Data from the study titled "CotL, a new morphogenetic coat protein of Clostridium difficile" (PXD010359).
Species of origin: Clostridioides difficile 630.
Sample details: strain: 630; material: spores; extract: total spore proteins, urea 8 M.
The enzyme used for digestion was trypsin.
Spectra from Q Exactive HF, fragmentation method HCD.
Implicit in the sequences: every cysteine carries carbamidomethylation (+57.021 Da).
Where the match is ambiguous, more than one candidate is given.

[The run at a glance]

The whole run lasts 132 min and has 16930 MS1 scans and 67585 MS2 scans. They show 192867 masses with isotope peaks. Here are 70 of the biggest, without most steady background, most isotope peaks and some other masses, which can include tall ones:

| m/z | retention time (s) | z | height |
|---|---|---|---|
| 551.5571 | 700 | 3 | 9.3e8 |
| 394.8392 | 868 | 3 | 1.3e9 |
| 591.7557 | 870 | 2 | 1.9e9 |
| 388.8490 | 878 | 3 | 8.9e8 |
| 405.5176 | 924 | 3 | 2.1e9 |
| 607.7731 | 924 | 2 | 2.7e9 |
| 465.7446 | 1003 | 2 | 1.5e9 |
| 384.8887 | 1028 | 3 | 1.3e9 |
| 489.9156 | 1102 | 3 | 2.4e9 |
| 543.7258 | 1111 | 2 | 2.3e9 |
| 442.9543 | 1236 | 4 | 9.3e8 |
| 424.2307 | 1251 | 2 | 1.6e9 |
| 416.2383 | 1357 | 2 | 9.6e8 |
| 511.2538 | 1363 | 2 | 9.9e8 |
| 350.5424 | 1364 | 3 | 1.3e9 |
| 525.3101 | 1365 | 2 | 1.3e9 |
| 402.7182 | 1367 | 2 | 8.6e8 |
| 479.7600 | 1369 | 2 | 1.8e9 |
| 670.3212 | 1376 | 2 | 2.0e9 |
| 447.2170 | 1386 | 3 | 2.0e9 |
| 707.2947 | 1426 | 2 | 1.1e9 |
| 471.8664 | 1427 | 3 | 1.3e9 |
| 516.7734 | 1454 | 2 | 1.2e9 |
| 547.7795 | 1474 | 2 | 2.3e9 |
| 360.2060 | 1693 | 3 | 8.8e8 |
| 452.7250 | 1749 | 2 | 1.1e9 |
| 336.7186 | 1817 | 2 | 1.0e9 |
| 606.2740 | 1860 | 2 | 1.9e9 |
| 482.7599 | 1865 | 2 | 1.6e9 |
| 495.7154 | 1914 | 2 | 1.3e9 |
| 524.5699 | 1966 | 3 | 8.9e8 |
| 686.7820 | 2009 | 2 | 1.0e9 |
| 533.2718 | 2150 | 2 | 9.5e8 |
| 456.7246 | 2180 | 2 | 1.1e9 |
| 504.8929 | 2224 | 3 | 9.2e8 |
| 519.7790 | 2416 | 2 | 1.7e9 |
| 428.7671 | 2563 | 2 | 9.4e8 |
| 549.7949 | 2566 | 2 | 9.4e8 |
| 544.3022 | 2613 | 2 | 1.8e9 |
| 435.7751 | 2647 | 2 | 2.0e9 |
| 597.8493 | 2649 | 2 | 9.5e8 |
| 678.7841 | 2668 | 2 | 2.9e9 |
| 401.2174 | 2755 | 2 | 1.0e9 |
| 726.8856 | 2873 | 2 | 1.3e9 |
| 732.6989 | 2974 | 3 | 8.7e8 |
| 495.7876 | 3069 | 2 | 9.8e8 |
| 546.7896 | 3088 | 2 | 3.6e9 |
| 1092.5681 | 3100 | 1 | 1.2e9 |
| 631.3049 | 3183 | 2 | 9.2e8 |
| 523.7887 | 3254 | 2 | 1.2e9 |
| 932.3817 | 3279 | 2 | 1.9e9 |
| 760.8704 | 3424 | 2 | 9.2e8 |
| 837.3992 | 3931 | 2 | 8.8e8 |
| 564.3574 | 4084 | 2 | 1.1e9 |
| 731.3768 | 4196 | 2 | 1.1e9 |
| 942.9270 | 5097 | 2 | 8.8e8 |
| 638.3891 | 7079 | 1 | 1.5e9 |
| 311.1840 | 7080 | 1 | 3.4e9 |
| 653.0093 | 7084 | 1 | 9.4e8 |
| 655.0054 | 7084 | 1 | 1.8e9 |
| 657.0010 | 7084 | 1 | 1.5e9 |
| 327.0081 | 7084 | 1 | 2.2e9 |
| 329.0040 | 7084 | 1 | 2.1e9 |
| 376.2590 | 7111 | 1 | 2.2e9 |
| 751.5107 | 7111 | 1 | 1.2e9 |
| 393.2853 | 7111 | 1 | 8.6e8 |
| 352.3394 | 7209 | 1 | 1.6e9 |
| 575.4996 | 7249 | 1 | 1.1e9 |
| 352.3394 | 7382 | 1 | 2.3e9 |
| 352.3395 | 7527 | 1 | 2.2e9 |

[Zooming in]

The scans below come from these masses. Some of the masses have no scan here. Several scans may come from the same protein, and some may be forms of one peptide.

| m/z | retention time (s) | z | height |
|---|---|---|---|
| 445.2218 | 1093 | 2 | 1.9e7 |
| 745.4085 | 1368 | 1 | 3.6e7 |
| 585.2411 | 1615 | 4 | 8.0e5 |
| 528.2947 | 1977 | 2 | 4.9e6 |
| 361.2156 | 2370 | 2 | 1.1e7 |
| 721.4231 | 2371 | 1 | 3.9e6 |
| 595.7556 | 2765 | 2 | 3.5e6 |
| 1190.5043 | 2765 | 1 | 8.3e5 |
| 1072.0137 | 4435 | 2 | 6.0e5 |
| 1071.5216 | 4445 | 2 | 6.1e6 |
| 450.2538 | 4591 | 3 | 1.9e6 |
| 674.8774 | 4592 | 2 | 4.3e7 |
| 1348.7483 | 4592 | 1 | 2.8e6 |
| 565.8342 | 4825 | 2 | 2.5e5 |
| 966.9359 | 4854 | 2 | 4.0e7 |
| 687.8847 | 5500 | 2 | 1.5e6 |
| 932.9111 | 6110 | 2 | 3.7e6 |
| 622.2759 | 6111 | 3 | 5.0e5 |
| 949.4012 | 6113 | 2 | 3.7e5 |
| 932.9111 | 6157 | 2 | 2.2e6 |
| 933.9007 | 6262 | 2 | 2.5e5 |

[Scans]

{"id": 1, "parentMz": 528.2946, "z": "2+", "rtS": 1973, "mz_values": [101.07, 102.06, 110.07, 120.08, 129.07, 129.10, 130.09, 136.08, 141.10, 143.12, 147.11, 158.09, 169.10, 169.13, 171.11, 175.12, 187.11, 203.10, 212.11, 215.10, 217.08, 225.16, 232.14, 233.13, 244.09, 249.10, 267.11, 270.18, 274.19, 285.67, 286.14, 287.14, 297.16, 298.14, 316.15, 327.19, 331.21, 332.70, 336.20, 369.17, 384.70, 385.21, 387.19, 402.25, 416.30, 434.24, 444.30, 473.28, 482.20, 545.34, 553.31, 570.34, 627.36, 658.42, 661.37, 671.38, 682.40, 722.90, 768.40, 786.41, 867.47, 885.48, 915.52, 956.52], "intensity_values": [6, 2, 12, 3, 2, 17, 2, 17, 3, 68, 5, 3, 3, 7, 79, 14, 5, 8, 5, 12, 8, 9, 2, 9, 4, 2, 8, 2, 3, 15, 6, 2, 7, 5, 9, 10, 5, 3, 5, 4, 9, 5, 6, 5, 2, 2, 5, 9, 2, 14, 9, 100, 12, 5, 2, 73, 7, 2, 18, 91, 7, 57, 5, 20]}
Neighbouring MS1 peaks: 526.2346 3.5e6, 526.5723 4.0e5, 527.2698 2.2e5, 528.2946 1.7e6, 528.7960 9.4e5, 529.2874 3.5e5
Best match: VAVDTPAQVR (prob. 0.75)
Marked peaks: 101.07 is imm(Q); 141.10 is internal-PA-CO; 143.12 is a2+; 158.09 is y1-NH3+; 169.10 is internal-PA; 171.11 is b2+; 175.12 is y1+; 187.11 is internal-VD-CO; 215.10 is internal-VD; 217.08 is internal-DT; 270.18 is b3+; 274.19 is y2+; 285.67 is y5++; 286.14 is internal-AVD; 297.16 is internal-PAQ; 298.14 is internal-VDT-H2O; 316.15 is internal-VDT; 327.19 is y6-H2O++; 336.20 is y6++; 384.70 is y7-H2O++; 385.21 is b4+; 387.19 is internal-AVDT; 402.25 is y3+; 434.24 is y8-H2O++; 473.28 is y4+; 553.31 is y5-NH3+; 570.34 is y5+; 671.38 is y6+; 768.40 is y7-H2O+; 786.41 is y7+; 867.47 is y8-H2O+; 885.48 is y8+; 956.52 is y9+

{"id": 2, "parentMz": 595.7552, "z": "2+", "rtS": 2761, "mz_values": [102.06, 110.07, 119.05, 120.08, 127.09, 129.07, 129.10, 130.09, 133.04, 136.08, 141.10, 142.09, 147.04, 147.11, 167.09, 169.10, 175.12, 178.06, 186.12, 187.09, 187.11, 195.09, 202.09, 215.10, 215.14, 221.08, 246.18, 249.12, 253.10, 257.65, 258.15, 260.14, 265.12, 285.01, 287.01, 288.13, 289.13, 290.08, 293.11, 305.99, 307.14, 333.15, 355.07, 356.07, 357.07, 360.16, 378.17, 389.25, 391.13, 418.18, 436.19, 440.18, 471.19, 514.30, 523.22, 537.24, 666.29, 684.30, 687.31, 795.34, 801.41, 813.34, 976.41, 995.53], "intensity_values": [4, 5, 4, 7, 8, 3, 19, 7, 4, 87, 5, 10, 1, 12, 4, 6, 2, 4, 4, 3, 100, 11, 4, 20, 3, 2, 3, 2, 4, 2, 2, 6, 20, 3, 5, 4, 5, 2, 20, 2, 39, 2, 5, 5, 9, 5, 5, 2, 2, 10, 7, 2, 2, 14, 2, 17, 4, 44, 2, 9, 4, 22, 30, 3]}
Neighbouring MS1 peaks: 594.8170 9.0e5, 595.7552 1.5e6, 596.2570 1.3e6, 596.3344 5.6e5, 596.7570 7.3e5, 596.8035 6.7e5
Best match: DVYEFTECK (prob. 0.99)
From: Spore-coat protein, manganese catalase (cotCB, Q189E4)
Marked peaks: 102.06 is imm(E); 120.08 is imm(F); 129.10 is y1-H2O+; 130.09 is y1-NH3+; 133.04 is imm(C(cam)); 136.08 is imm(Y); 147.11 is y1+; 187.11 is a2+; 215.10 is b2+; 249.12 is internal-FT; 265.12 is internal-YE-CO; 289.13 is y2-H2O+; 290.08 is internal-EC; 293.11 is internal-YE; 307.14 is y2+; 360.16 is b3-H2O+; 378.17 is b3+; 391.13 is internal-TEC; 418.18 is y3-H2O+; 436.19 is y3+; 440.18 is internal-YEF; 537.24 is y4+; 666.29 is y5-H2O+; 684.30 is y5+; 795.34 is y6-H2O+; 813.34 is y6+; 976.41 is y7+

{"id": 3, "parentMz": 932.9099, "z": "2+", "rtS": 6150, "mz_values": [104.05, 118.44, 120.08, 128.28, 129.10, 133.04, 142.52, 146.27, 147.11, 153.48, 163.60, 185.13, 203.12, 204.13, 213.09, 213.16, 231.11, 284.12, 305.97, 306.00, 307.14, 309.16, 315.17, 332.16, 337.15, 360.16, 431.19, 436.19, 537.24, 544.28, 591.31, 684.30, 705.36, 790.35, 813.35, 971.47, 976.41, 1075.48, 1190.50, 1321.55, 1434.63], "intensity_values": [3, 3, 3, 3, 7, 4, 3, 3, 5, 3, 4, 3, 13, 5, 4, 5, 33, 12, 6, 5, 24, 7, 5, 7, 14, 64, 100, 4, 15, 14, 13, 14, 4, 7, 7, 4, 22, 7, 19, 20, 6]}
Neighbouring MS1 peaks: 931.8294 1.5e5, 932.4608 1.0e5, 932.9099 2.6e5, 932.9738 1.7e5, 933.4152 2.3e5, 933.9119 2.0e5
Compared with scan 2, the neutral mass is about 674.31 Da heavier. The peaks in common include scan 2's y1+, y2+, y3+, y4+, y5+, y6+ and y7+.
Best match: [+26.0157]-FGEALMDVYEFTECK (prob. 0.90)
From: Spore-coat protein, manganese catalase (cotCB, Q189E4)
Marked peaks: 104.05 is imm(M); 120.08 is imm(F); 129.10 is y1-H2O+; 133.04 is imm(C(cam)); 147.11 is y1+; 185.13 is internal-AL; 203.12 is a2+; 231.11 is b2+; 307.14 is y2+; 332.16 is a3+; 360.16 is b3+; 431.19 is b4+; 436.19 is y3+; 537.24 is y4+; 544.28 is b5+; 684.30 is y5+; 790.35 is b7+; 813.35 is y6+; 976.41 is y7+; 1075.48 is y8+; 1190.50 is y9+; 1321.55 is y10+; 1434.63 is y11+

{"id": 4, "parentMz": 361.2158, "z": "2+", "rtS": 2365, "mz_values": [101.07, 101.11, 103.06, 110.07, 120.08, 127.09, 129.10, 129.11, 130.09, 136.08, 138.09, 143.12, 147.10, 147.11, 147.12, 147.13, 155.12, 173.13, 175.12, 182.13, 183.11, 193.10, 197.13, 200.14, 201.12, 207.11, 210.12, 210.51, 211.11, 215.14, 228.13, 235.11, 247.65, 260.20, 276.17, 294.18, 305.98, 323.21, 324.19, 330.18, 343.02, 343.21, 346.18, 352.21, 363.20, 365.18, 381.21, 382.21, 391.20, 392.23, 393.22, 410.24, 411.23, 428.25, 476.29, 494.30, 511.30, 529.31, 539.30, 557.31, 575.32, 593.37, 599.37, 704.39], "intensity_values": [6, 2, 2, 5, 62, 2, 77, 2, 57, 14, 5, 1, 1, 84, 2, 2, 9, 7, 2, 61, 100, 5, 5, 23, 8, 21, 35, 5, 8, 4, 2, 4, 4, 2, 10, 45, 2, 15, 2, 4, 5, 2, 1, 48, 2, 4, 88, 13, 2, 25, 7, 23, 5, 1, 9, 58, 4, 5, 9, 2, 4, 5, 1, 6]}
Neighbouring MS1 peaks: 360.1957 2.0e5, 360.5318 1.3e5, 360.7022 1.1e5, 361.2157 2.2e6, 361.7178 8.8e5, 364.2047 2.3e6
Best match: GAVISFK (prob. 0.99)
From: Uncharacterized protein (PDLFYP43_01940, A0A6N2ZH37)
Marked peaks: 101.07 is a2+; 101.11 is imm(K); 120.08 is imm(F); 129.10 is y1-H2O+; 130.09 is y1-NH3+; 147.11 is y1+; 173.13 is internal-IS-CO; 183.11 is internal-IS-H2O; 200.14 is a3+; 201.12 is internal-IS; 207.11 is internal-SF-CO; 210.12 is b3-H2O+; 228.13 is b3+; 235.11 is internal-SF; 247.65 is y4++; 276.17 is y2-H2O+; 294.18 is y2+; 323.21 is b4-H2O+; 324.19 is y6-NH3++; 352.21 is parent-H2O++; 363.20 is y3-H2O+; 381.21 is y3+; 410.24 is b5-H2O+; 428.25 is b5+; 476.29 is y4-H2O+; 494.30 is y4+; 557.31 is b6-H2O+; 575.32 is b6+; 593.37 is y5+

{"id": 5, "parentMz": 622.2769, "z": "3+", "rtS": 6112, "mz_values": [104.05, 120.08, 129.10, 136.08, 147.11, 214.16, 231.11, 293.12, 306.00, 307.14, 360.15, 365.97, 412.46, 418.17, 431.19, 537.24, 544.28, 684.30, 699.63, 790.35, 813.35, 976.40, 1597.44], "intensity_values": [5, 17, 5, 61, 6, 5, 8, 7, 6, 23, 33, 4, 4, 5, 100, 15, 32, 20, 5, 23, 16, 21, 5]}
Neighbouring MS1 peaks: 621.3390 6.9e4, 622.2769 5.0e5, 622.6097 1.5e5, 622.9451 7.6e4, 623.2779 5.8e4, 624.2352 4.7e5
The same neutral mass as scan 3, at another charge. Shared peaks include scan 3's b5+, b7+, y1+, y2+, y4+, y5+, y6+ and y7+.
Best match: [+26.0157]-FGEALMDVYEFTECK (prob. 0.90)
From: Spore-coat protein, manganese catalase (cotCB, Q189E4)
Marked peaks: 104.05 is imm(M); 120.08 is imm(F); 129.10 is y1-H2O+; 136.08 is imm(Y); 147.11 is y1+; 231.11 is b2+; 293.12 is internal-YE; 307.14 is y2+; 360.15 is b3+; 418.17 is y3-H2O+; 431.19 is b4+; 537.24 is y4+; 544.28 is b5+; 684.30 is y5+; 790.35 is b7+; 813.35 is y6+; 976.40 is y7+

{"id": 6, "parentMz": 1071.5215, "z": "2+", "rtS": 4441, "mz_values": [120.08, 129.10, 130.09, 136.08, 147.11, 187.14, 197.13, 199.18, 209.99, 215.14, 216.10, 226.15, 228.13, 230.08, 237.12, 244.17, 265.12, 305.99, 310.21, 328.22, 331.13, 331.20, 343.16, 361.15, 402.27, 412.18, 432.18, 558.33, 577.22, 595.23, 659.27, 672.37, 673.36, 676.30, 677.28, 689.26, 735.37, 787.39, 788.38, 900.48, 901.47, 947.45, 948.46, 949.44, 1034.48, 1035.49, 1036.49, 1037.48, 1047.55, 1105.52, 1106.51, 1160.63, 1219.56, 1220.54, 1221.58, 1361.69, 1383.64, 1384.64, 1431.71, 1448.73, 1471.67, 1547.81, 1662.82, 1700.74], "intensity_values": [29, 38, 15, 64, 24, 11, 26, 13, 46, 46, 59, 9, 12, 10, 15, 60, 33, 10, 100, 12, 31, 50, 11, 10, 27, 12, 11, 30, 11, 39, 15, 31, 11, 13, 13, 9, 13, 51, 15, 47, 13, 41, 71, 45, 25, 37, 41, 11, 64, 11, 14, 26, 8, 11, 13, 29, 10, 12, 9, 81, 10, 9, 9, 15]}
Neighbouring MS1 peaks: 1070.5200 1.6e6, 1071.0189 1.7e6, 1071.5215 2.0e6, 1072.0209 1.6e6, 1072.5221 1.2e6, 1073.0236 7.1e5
Best match: YTNTDVSSNLFIDNNLSPK (prob. 0.99)
From: Membrane protein (CD630_23460, Q185M0)
Marked peaks: 120.08 is imm(F); 129.10 is y1-H2O+; 130.09 is y1-NH3+; 136.08 is imm(Y); 147.11 is y1+; 216.10 is internal-TN; 226.15 is y2-H2O+; 228.13 is internal-NL; 230.08 is internal-DN; 237.12 is a2+; 244.17 is y2+; 265.12 is b2+; 331.13 is internal-NTD; 331.20 is y3+; 343.16 is internal-IDN; 361.15 is b3-H2O+; 558.33 is y5+; 577.22 is b5-H2O+; 595.23 is b5+; 672.37 is y6+; 676.30 is b6-H2O+; 677.28 is b6-NH3+; 787.39 is y7+; 900.48 is y8+; 1047.55 is y9+; 1160.63 is y10+; 1361.69 is y12+; 1431.71 is y13-NH3+; 1448.73 is y13+; 1547.81 is y14+; 1662.82 is y15+

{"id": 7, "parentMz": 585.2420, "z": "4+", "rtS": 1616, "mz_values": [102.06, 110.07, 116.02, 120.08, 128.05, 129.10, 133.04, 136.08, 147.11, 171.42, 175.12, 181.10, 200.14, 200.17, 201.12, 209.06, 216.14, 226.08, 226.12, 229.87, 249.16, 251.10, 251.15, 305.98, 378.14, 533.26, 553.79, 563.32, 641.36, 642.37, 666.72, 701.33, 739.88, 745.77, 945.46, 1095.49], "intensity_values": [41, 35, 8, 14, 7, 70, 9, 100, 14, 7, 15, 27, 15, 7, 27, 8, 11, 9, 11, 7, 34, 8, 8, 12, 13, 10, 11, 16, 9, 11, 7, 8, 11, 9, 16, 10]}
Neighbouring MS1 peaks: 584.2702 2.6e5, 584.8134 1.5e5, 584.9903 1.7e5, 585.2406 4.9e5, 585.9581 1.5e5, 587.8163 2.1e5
Best match: not identified

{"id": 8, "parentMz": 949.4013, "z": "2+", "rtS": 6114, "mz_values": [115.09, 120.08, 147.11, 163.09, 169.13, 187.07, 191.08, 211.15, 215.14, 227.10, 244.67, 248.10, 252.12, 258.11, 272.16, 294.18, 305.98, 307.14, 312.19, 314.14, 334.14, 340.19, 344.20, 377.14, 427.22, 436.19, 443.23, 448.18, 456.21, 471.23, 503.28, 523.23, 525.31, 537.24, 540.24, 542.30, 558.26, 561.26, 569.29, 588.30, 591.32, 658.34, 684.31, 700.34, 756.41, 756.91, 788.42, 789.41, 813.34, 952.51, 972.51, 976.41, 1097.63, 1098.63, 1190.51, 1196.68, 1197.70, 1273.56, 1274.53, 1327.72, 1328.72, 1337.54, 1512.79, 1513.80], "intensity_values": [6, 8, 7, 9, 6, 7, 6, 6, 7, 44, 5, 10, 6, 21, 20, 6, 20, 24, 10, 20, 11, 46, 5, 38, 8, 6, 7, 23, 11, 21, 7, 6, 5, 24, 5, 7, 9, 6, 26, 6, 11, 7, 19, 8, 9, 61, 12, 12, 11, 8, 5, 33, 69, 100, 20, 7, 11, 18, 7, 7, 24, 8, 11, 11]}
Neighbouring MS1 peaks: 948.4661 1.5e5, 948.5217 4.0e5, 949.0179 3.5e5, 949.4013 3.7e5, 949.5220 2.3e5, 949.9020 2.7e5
Relative to scan 5, the neutral mass is about 32.98 Da heavier. The peaks in common include that scan's y1+, y2+, y4+, y5+, y6+ and y7+.
Best match: [+43.0058]-FGEALM[+15.9949]DVYEFTECK (prob. 0.90)
From: Spore-coat protein, manganese catalase (cotCB, Q189E4)
Marked peaks: 120.08 is imm(F); 147.11 is y1+; 163.09 is a1+; 191.08 is b1+; 248.10 is b2+; 258.11 is internal-GEA; 307.14 is y2+; 377.14 is b3+; 436.19 is y3+; 448.18 is b4+; 537.24 is y4+; 561.26 is b5+; 684.31 is y5+; 813.34 is y6+; 976.41 is y7+; 1190.51 is y9+; 1337.54 is y10+

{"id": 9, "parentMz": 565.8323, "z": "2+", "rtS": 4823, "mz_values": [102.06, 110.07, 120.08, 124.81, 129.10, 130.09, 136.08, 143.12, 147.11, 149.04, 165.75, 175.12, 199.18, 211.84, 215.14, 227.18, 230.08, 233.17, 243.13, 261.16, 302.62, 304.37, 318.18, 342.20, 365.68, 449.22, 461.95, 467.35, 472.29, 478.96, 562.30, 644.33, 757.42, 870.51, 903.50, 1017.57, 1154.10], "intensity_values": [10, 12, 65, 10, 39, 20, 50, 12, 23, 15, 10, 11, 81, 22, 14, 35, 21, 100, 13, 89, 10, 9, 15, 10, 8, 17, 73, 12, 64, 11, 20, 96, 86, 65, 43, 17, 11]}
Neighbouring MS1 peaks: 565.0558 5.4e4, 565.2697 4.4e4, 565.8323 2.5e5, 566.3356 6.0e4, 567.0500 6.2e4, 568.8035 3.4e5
Best match: IFILGDSPIR (prob. 0.95)
From: ABC-type transport system,nitrate/sulfonate/taurine ATP-binding protein (CD630_10010, Q18AK4)
Marked peaks: 120.08 is imm(F); 175.12 is y1+; 199.18 is internal-IL-CO; 227.18 is internal-IL; 233.17 is a2+; 261.16 is b2+; 472.29 is y4+; 644.33 is y6+; 757.42 is y7+; 870.51 is y8+; 1017.57 is y9+

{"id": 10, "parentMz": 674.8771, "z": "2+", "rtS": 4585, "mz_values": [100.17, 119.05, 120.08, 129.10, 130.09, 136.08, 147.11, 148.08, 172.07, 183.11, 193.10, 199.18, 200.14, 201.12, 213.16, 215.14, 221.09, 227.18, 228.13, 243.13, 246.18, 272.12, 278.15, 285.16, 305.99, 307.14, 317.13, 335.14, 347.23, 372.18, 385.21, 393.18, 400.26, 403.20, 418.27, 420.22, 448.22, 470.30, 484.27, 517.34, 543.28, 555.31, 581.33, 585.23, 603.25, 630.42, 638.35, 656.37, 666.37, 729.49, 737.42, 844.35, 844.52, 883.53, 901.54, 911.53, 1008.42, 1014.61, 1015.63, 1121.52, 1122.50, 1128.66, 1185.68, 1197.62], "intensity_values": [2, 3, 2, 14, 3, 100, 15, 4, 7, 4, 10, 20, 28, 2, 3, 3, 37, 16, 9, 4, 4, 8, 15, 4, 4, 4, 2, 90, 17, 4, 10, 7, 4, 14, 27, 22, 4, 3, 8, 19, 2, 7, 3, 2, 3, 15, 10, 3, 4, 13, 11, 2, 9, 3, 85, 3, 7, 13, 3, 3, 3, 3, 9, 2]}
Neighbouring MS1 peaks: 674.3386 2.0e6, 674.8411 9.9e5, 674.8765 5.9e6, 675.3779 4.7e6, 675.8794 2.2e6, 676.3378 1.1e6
Best match: YGNIGDVIVATVK (prob. 0.99)
From: Large ribosomal subunit protein uL14 (rplN, Q18CG7)
Marked peaks: 129.10 is y1-H2O+; 130.09 is y1-NH3+; 136.08 is imm(Y); 147.11 is y1+; 172.07 is internal-GN; 183.11 is internal-TV-H2O; 193.10 is a2+; 200.14 is internal-NI-CO; 201.12 is internal-TV; 213.16 is internal-VI; 221.09 is b2+; 228.13 is internal-NI; 246.18 is y2+; 272.12 is internal-GDV; 285.16 is internal-GNI; 307.14 is a3+; 317.13 is b3-H2O+; 335.14 is b3+; 347.23 is y3+; 385.21 is internal-IGDV; 400.26 is y4-H2O+; 418.27 is y4+; 420.22 is a4+; 448.22 is b4+; 517.34 is y5+; 603.25 is b6-NH3+; 630.42 is y6+; 666.37 is parent-NH3++; 729.49 is y7+; 844.52 is y8+; 883.53 is y9-H2O+; 901.54 is y9+; 1014.61 is y10+; 1128.66 is y11+; 1185.68 is y12+

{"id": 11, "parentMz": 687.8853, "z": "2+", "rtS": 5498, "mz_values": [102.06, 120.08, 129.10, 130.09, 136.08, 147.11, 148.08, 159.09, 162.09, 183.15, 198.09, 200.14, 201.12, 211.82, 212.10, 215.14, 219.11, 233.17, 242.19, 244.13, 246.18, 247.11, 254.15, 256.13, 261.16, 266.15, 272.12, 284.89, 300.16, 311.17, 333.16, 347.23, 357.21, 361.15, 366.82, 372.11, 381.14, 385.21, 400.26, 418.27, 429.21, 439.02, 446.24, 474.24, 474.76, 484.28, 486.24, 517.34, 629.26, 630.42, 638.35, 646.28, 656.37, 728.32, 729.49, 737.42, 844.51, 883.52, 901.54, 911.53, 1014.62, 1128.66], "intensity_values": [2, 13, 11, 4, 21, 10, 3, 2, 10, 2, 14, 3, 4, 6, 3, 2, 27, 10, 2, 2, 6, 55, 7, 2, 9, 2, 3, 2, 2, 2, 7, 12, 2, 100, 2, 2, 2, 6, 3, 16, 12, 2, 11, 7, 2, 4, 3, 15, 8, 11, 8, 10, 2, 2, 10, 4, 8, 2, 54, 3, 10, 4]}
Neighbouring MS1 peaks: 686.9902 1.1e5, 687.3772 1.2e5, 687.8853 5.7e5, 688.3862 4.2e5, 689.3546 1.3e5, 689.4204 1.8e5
Compared with scan 10, the neutral mass is about 26.02 Da heavier. The peaks in common include scan 10's y4+, y5+, y6+, y7+, y8+, y9+, y10+ and y11+. Moved by the same mass: that scan's b2+ to 247.11, b3+ to 361.15, b4+ to 474.24.
Best match: [+26.0157]-YGNIGDVIVATVK (prob. 0.85)
From: Large ribosomal subunit protein uL14 (rplN, Q18CG7)
Marked peaks: 129.10 is y1-H2O+; 130.09 is y1-NH3+; 136.08 is imm(Y); 147.11 is y1+; 162.09 is a1+; 201.12 is internal-TV; 219.11 is a2+; 246.18 is y2+; 247.11 is b2+; 272.12 is internal-GDV; 333.16 is a3+; 347.23 is y3+; 361.15 is b3+; 385.21 is internal-IGDV; 400.26 is y4-H2O+; 418.27 is y4+; 446.24 is a4+; 474.24 is b4+; 517.34 is y5+; 629.26 is b6-NH3+; 630.42 is y6+; 646.28 is b6+; 728.32 is b7-NH3+; 729.49 is y7+; 844.51 is y8+; 883.52 is y9-H2O+; 901.54 is y9+; 1014.62 is y10+; 1128.66 is y11+

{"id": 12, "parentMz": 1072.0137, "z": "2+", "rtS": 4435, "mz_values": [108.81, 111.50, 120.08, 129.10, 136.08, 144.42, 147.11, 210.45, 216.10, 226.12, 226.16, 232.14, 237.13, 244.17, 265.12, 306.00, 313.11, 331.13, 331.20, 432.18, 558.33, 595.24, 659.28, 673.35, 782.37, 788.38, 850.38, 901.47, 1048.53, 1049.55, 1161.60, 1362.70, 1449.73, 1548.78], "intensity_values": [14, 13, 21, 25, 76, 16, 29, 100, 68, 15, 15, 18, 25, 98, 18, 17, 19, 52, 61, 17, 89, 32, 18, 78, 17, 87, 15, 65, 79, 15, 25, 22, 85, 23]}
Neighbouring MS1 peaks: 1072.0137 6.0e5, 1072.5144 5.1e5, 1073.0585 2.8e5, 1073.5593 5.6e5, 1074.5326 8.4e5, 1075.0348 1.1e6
Compared with scan 6, this peptide measures about 0.98 Da heavier. Recurring here: that scan's b2+, b5+, y1+, y2+, y3+ and y5+. Moved by the same mass: scan 6's y6+ to 673.35, y7+ to 788.38, y8+ to 901.47, y9+ to 1048.53, y10+ to 1161.60.
Best match: YTNTDVSSNLFIDN[+0.9840]NLSPK (prob. 0.95) / YTNTDVSSNLFIDNN[+0.9840]LSPK (prob. 0.05)
Too few site-determining ions to place the modification firmly.
From: Membrane protein (CD630_23460, Q185M0)
Marked peaks under the best match: 120.08 is imm(F); 129.10 is y1-H2O+; 136.08 is imm(Y); 147.11 is y1+; 216.10 is internal-TN; 226.16 is y2-H2O+; 237.13 is a2+; 244.17 is y2+; 265.12 is b2+; 313.11 is internal-NTD-H2O; 331.13 is internal-NTD; 331.20 is y3+; 432.18 is internal-TNTD; 558.33 is y5+; 595.24 is b5+; 673.35 is y6+; 788.38 is y7+; 901.47 is y8+; 1048.53 is y9+; 1161.60 is y10+; 1362.70 is y12+; 1449.73 is y13+; 1548.78 is y14+

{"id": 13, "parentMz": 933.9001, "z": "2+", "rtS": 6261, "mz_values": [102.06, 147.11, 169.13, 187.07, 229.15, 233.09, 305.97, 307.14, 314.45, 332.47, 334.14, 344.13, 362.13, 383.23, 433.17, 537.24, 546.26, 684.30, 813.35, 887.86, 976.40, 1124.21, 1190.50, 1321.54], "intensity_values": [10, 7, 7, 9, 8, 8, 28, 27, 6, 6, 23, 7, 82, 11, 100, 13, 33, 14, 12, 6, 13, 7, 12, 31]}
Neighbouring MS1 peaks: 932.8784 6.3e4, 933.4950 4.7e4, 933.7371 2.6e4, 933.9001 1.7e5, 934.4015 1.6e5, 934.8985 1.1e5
Compared with scan 5, the neutral mass is about 1.98 Da heavier. Shared peaks include that scan's y1+, y2+, y4+, y5+, y6+ and y7+. Shifted by that mass: that scan's b2+ to 233.09, b3+ to 362.13, b4+ to 433.17, b5+ to 546.26.
Best match: [+27.9949]-FGEALMDVYEFTECK (prob. 0.90)
From: Spore-coat protein, manganese catalase (cotCB, Q189E4)
Marked peaks: 102.06 is imm(E); 147.11 is y1+; 187.07 is internal-GE; 233.09 is b2+; 307.14 is y2+; 334.14 is a3+; 344.13 is b3-H2O+; 362.13 is b3+; 433.17 is b4+; 537.24 is y4+; 546.26 is b5+; 684.30 is y5+; 813.35 is y6+; 976.40 is y7+; 1190.50 is y9+; 1321.54 is y10+

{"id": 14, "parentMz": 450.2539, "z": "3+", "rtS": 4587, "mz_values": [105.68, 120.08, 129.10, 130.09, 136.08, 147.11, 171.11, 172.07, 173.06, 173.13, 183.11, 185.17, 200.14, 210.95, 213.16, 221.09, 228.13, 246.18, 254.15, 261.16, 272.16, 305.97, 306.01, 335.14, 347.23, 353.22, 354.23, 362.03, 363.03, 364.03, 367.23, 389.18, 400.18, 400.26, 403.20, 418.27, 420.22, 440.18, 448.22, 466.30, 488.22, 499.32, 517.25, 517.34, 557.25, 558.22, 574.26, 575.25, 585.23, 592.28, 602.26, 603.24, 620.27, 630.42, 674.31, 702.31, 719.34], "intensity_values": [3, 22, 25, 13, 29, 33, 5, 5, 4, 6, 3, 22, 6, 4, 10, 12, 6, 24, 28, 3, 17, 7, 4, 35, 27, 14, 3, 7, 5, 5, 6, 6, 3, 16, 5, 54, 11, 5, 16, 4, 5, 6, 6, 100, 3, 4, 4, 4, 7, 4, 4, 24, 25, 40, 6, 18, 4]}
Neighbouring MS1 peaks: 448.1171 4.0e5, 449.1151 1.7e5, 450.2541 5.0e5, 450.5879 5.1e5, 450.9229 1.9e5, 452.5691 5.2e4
Same neutral mass as scan 10, in a different charge state and at about the same time. Shared peaks include that scan's b3+, b4+, y1+, y2+, y3+, y4+, y5+ and y6+.
Best match: YGNIGDVIVATVK (prob. 0.99)
From: Large ribosomal subunit protein uL14 (rplN, Q18CG7)
Marked peaks: 129.10 is y1-H2O+; 130.09 is y1-NH3+; 136.08 is imm(Y); 147.11 is y1+; 171.11 is internal-IG; 172.07 is internal-GN; 173.06 is internal-GD; 185.17 is internal-VI-CO; 200.14 is internal-NI-CO; 213.16 is internal-VI; 221.09 is b2+; 228.13 is internal-NI; 246.18 is y2+; 254.15 is internal-VAT-H2O; 272.16 is internal-VAT; 335.14 is b3+; 347.23 is y3+; 400.18 is internal-NIGD; 400.26 is y4-H2O+; 418.27 is y4+; 420.22 is a4+; 448.22 is b4+; 488.22 is b5-NH3+; 499.32 is y5-H2O+; 517.34 is y5+; 592.28 is a6+; 602.26 is b6-H2O+; 603.24 is b6-NH3+; 620.27 is b6+; 630.42 is y6+; 702.31 is b7-NH3+; 719.34 is b7+

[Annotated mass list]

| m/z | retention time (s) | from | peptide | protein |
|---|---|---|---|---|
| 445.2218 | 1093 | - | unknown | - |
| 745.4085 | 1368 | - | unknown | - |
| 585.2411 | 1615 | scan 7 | unknown | - |
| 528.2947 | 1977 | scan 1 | VAVDTPAQVR (uncertain) | - |
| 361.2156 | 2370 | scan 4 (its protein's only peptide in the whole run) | GAVISFK | Uncharacterized protein (A0A6N2ZH37) (rests on one peptide) |
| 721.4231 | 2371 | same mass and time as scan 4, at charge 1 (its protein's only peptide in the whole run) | GAVISFK | Uncharacterized protein (A0A6N2ZH37) (rests on one peptide) |
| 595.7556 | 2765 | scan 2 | DVYEFTECK | cotCB |
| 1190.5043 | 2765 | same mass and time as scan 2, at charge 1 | DVYEFTECK | cotCB |
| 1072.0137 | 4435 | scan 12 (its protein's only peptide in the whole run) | YTNTDVSSNLFIDN[+0.9840]NLSPK (site uncertain) | Membrane protein (Q185M0) (rests on one peptide) |
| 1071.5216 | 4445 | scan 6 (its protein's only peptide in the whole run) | YTNTDVSSNLFIDNNLSPK | Membrane protein (Q185M0) (rests on one peptide) |
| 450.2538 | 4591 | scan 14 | YGNIGDVIVATVK | rplN |
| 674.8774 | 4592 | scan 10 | YGNIGDVIVATVK | rplN |
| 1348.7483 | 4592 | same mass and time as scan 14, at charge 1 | YGNIGDVIVATVK | rplN |
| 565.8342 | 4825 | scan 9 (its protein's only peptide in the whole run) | IFILGDSPIR | ABC-type transport system,nitrate/sulfonate/taurine ATP-binding protein (Q18AK4) (rests on one peptide) |
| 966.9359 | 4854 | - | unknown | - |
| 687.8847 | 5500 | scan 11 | [+26.0157]-YGNIGDVIVATVK | rplN |
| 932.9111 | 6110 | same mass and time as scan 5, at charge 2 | [+26.0157]-FGEALMDVYEFTECK | cotCB |
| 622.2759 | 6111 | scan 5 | [+26.0157]-FGEALMDVYEFTECK | cotCB |
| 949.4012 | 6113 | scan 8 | [+43.0058]-FGEALM[+15.9949]DVYEFTECK | cotCB |
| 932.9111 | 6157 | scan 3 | [+26.0157]-FGEALMDVYEFTECK | cotCB |
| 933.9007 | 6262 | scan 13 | [+27.9949]-FGEALMDVYEFTECK | cotCB |

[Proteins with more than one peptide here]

- Scans 2, 3, 5, 8 and 13: 2 peptides of Spore-coat protein, manganese catalase (cotCB, Q189E4). These scans cover residues 173-187 of its 190 residues.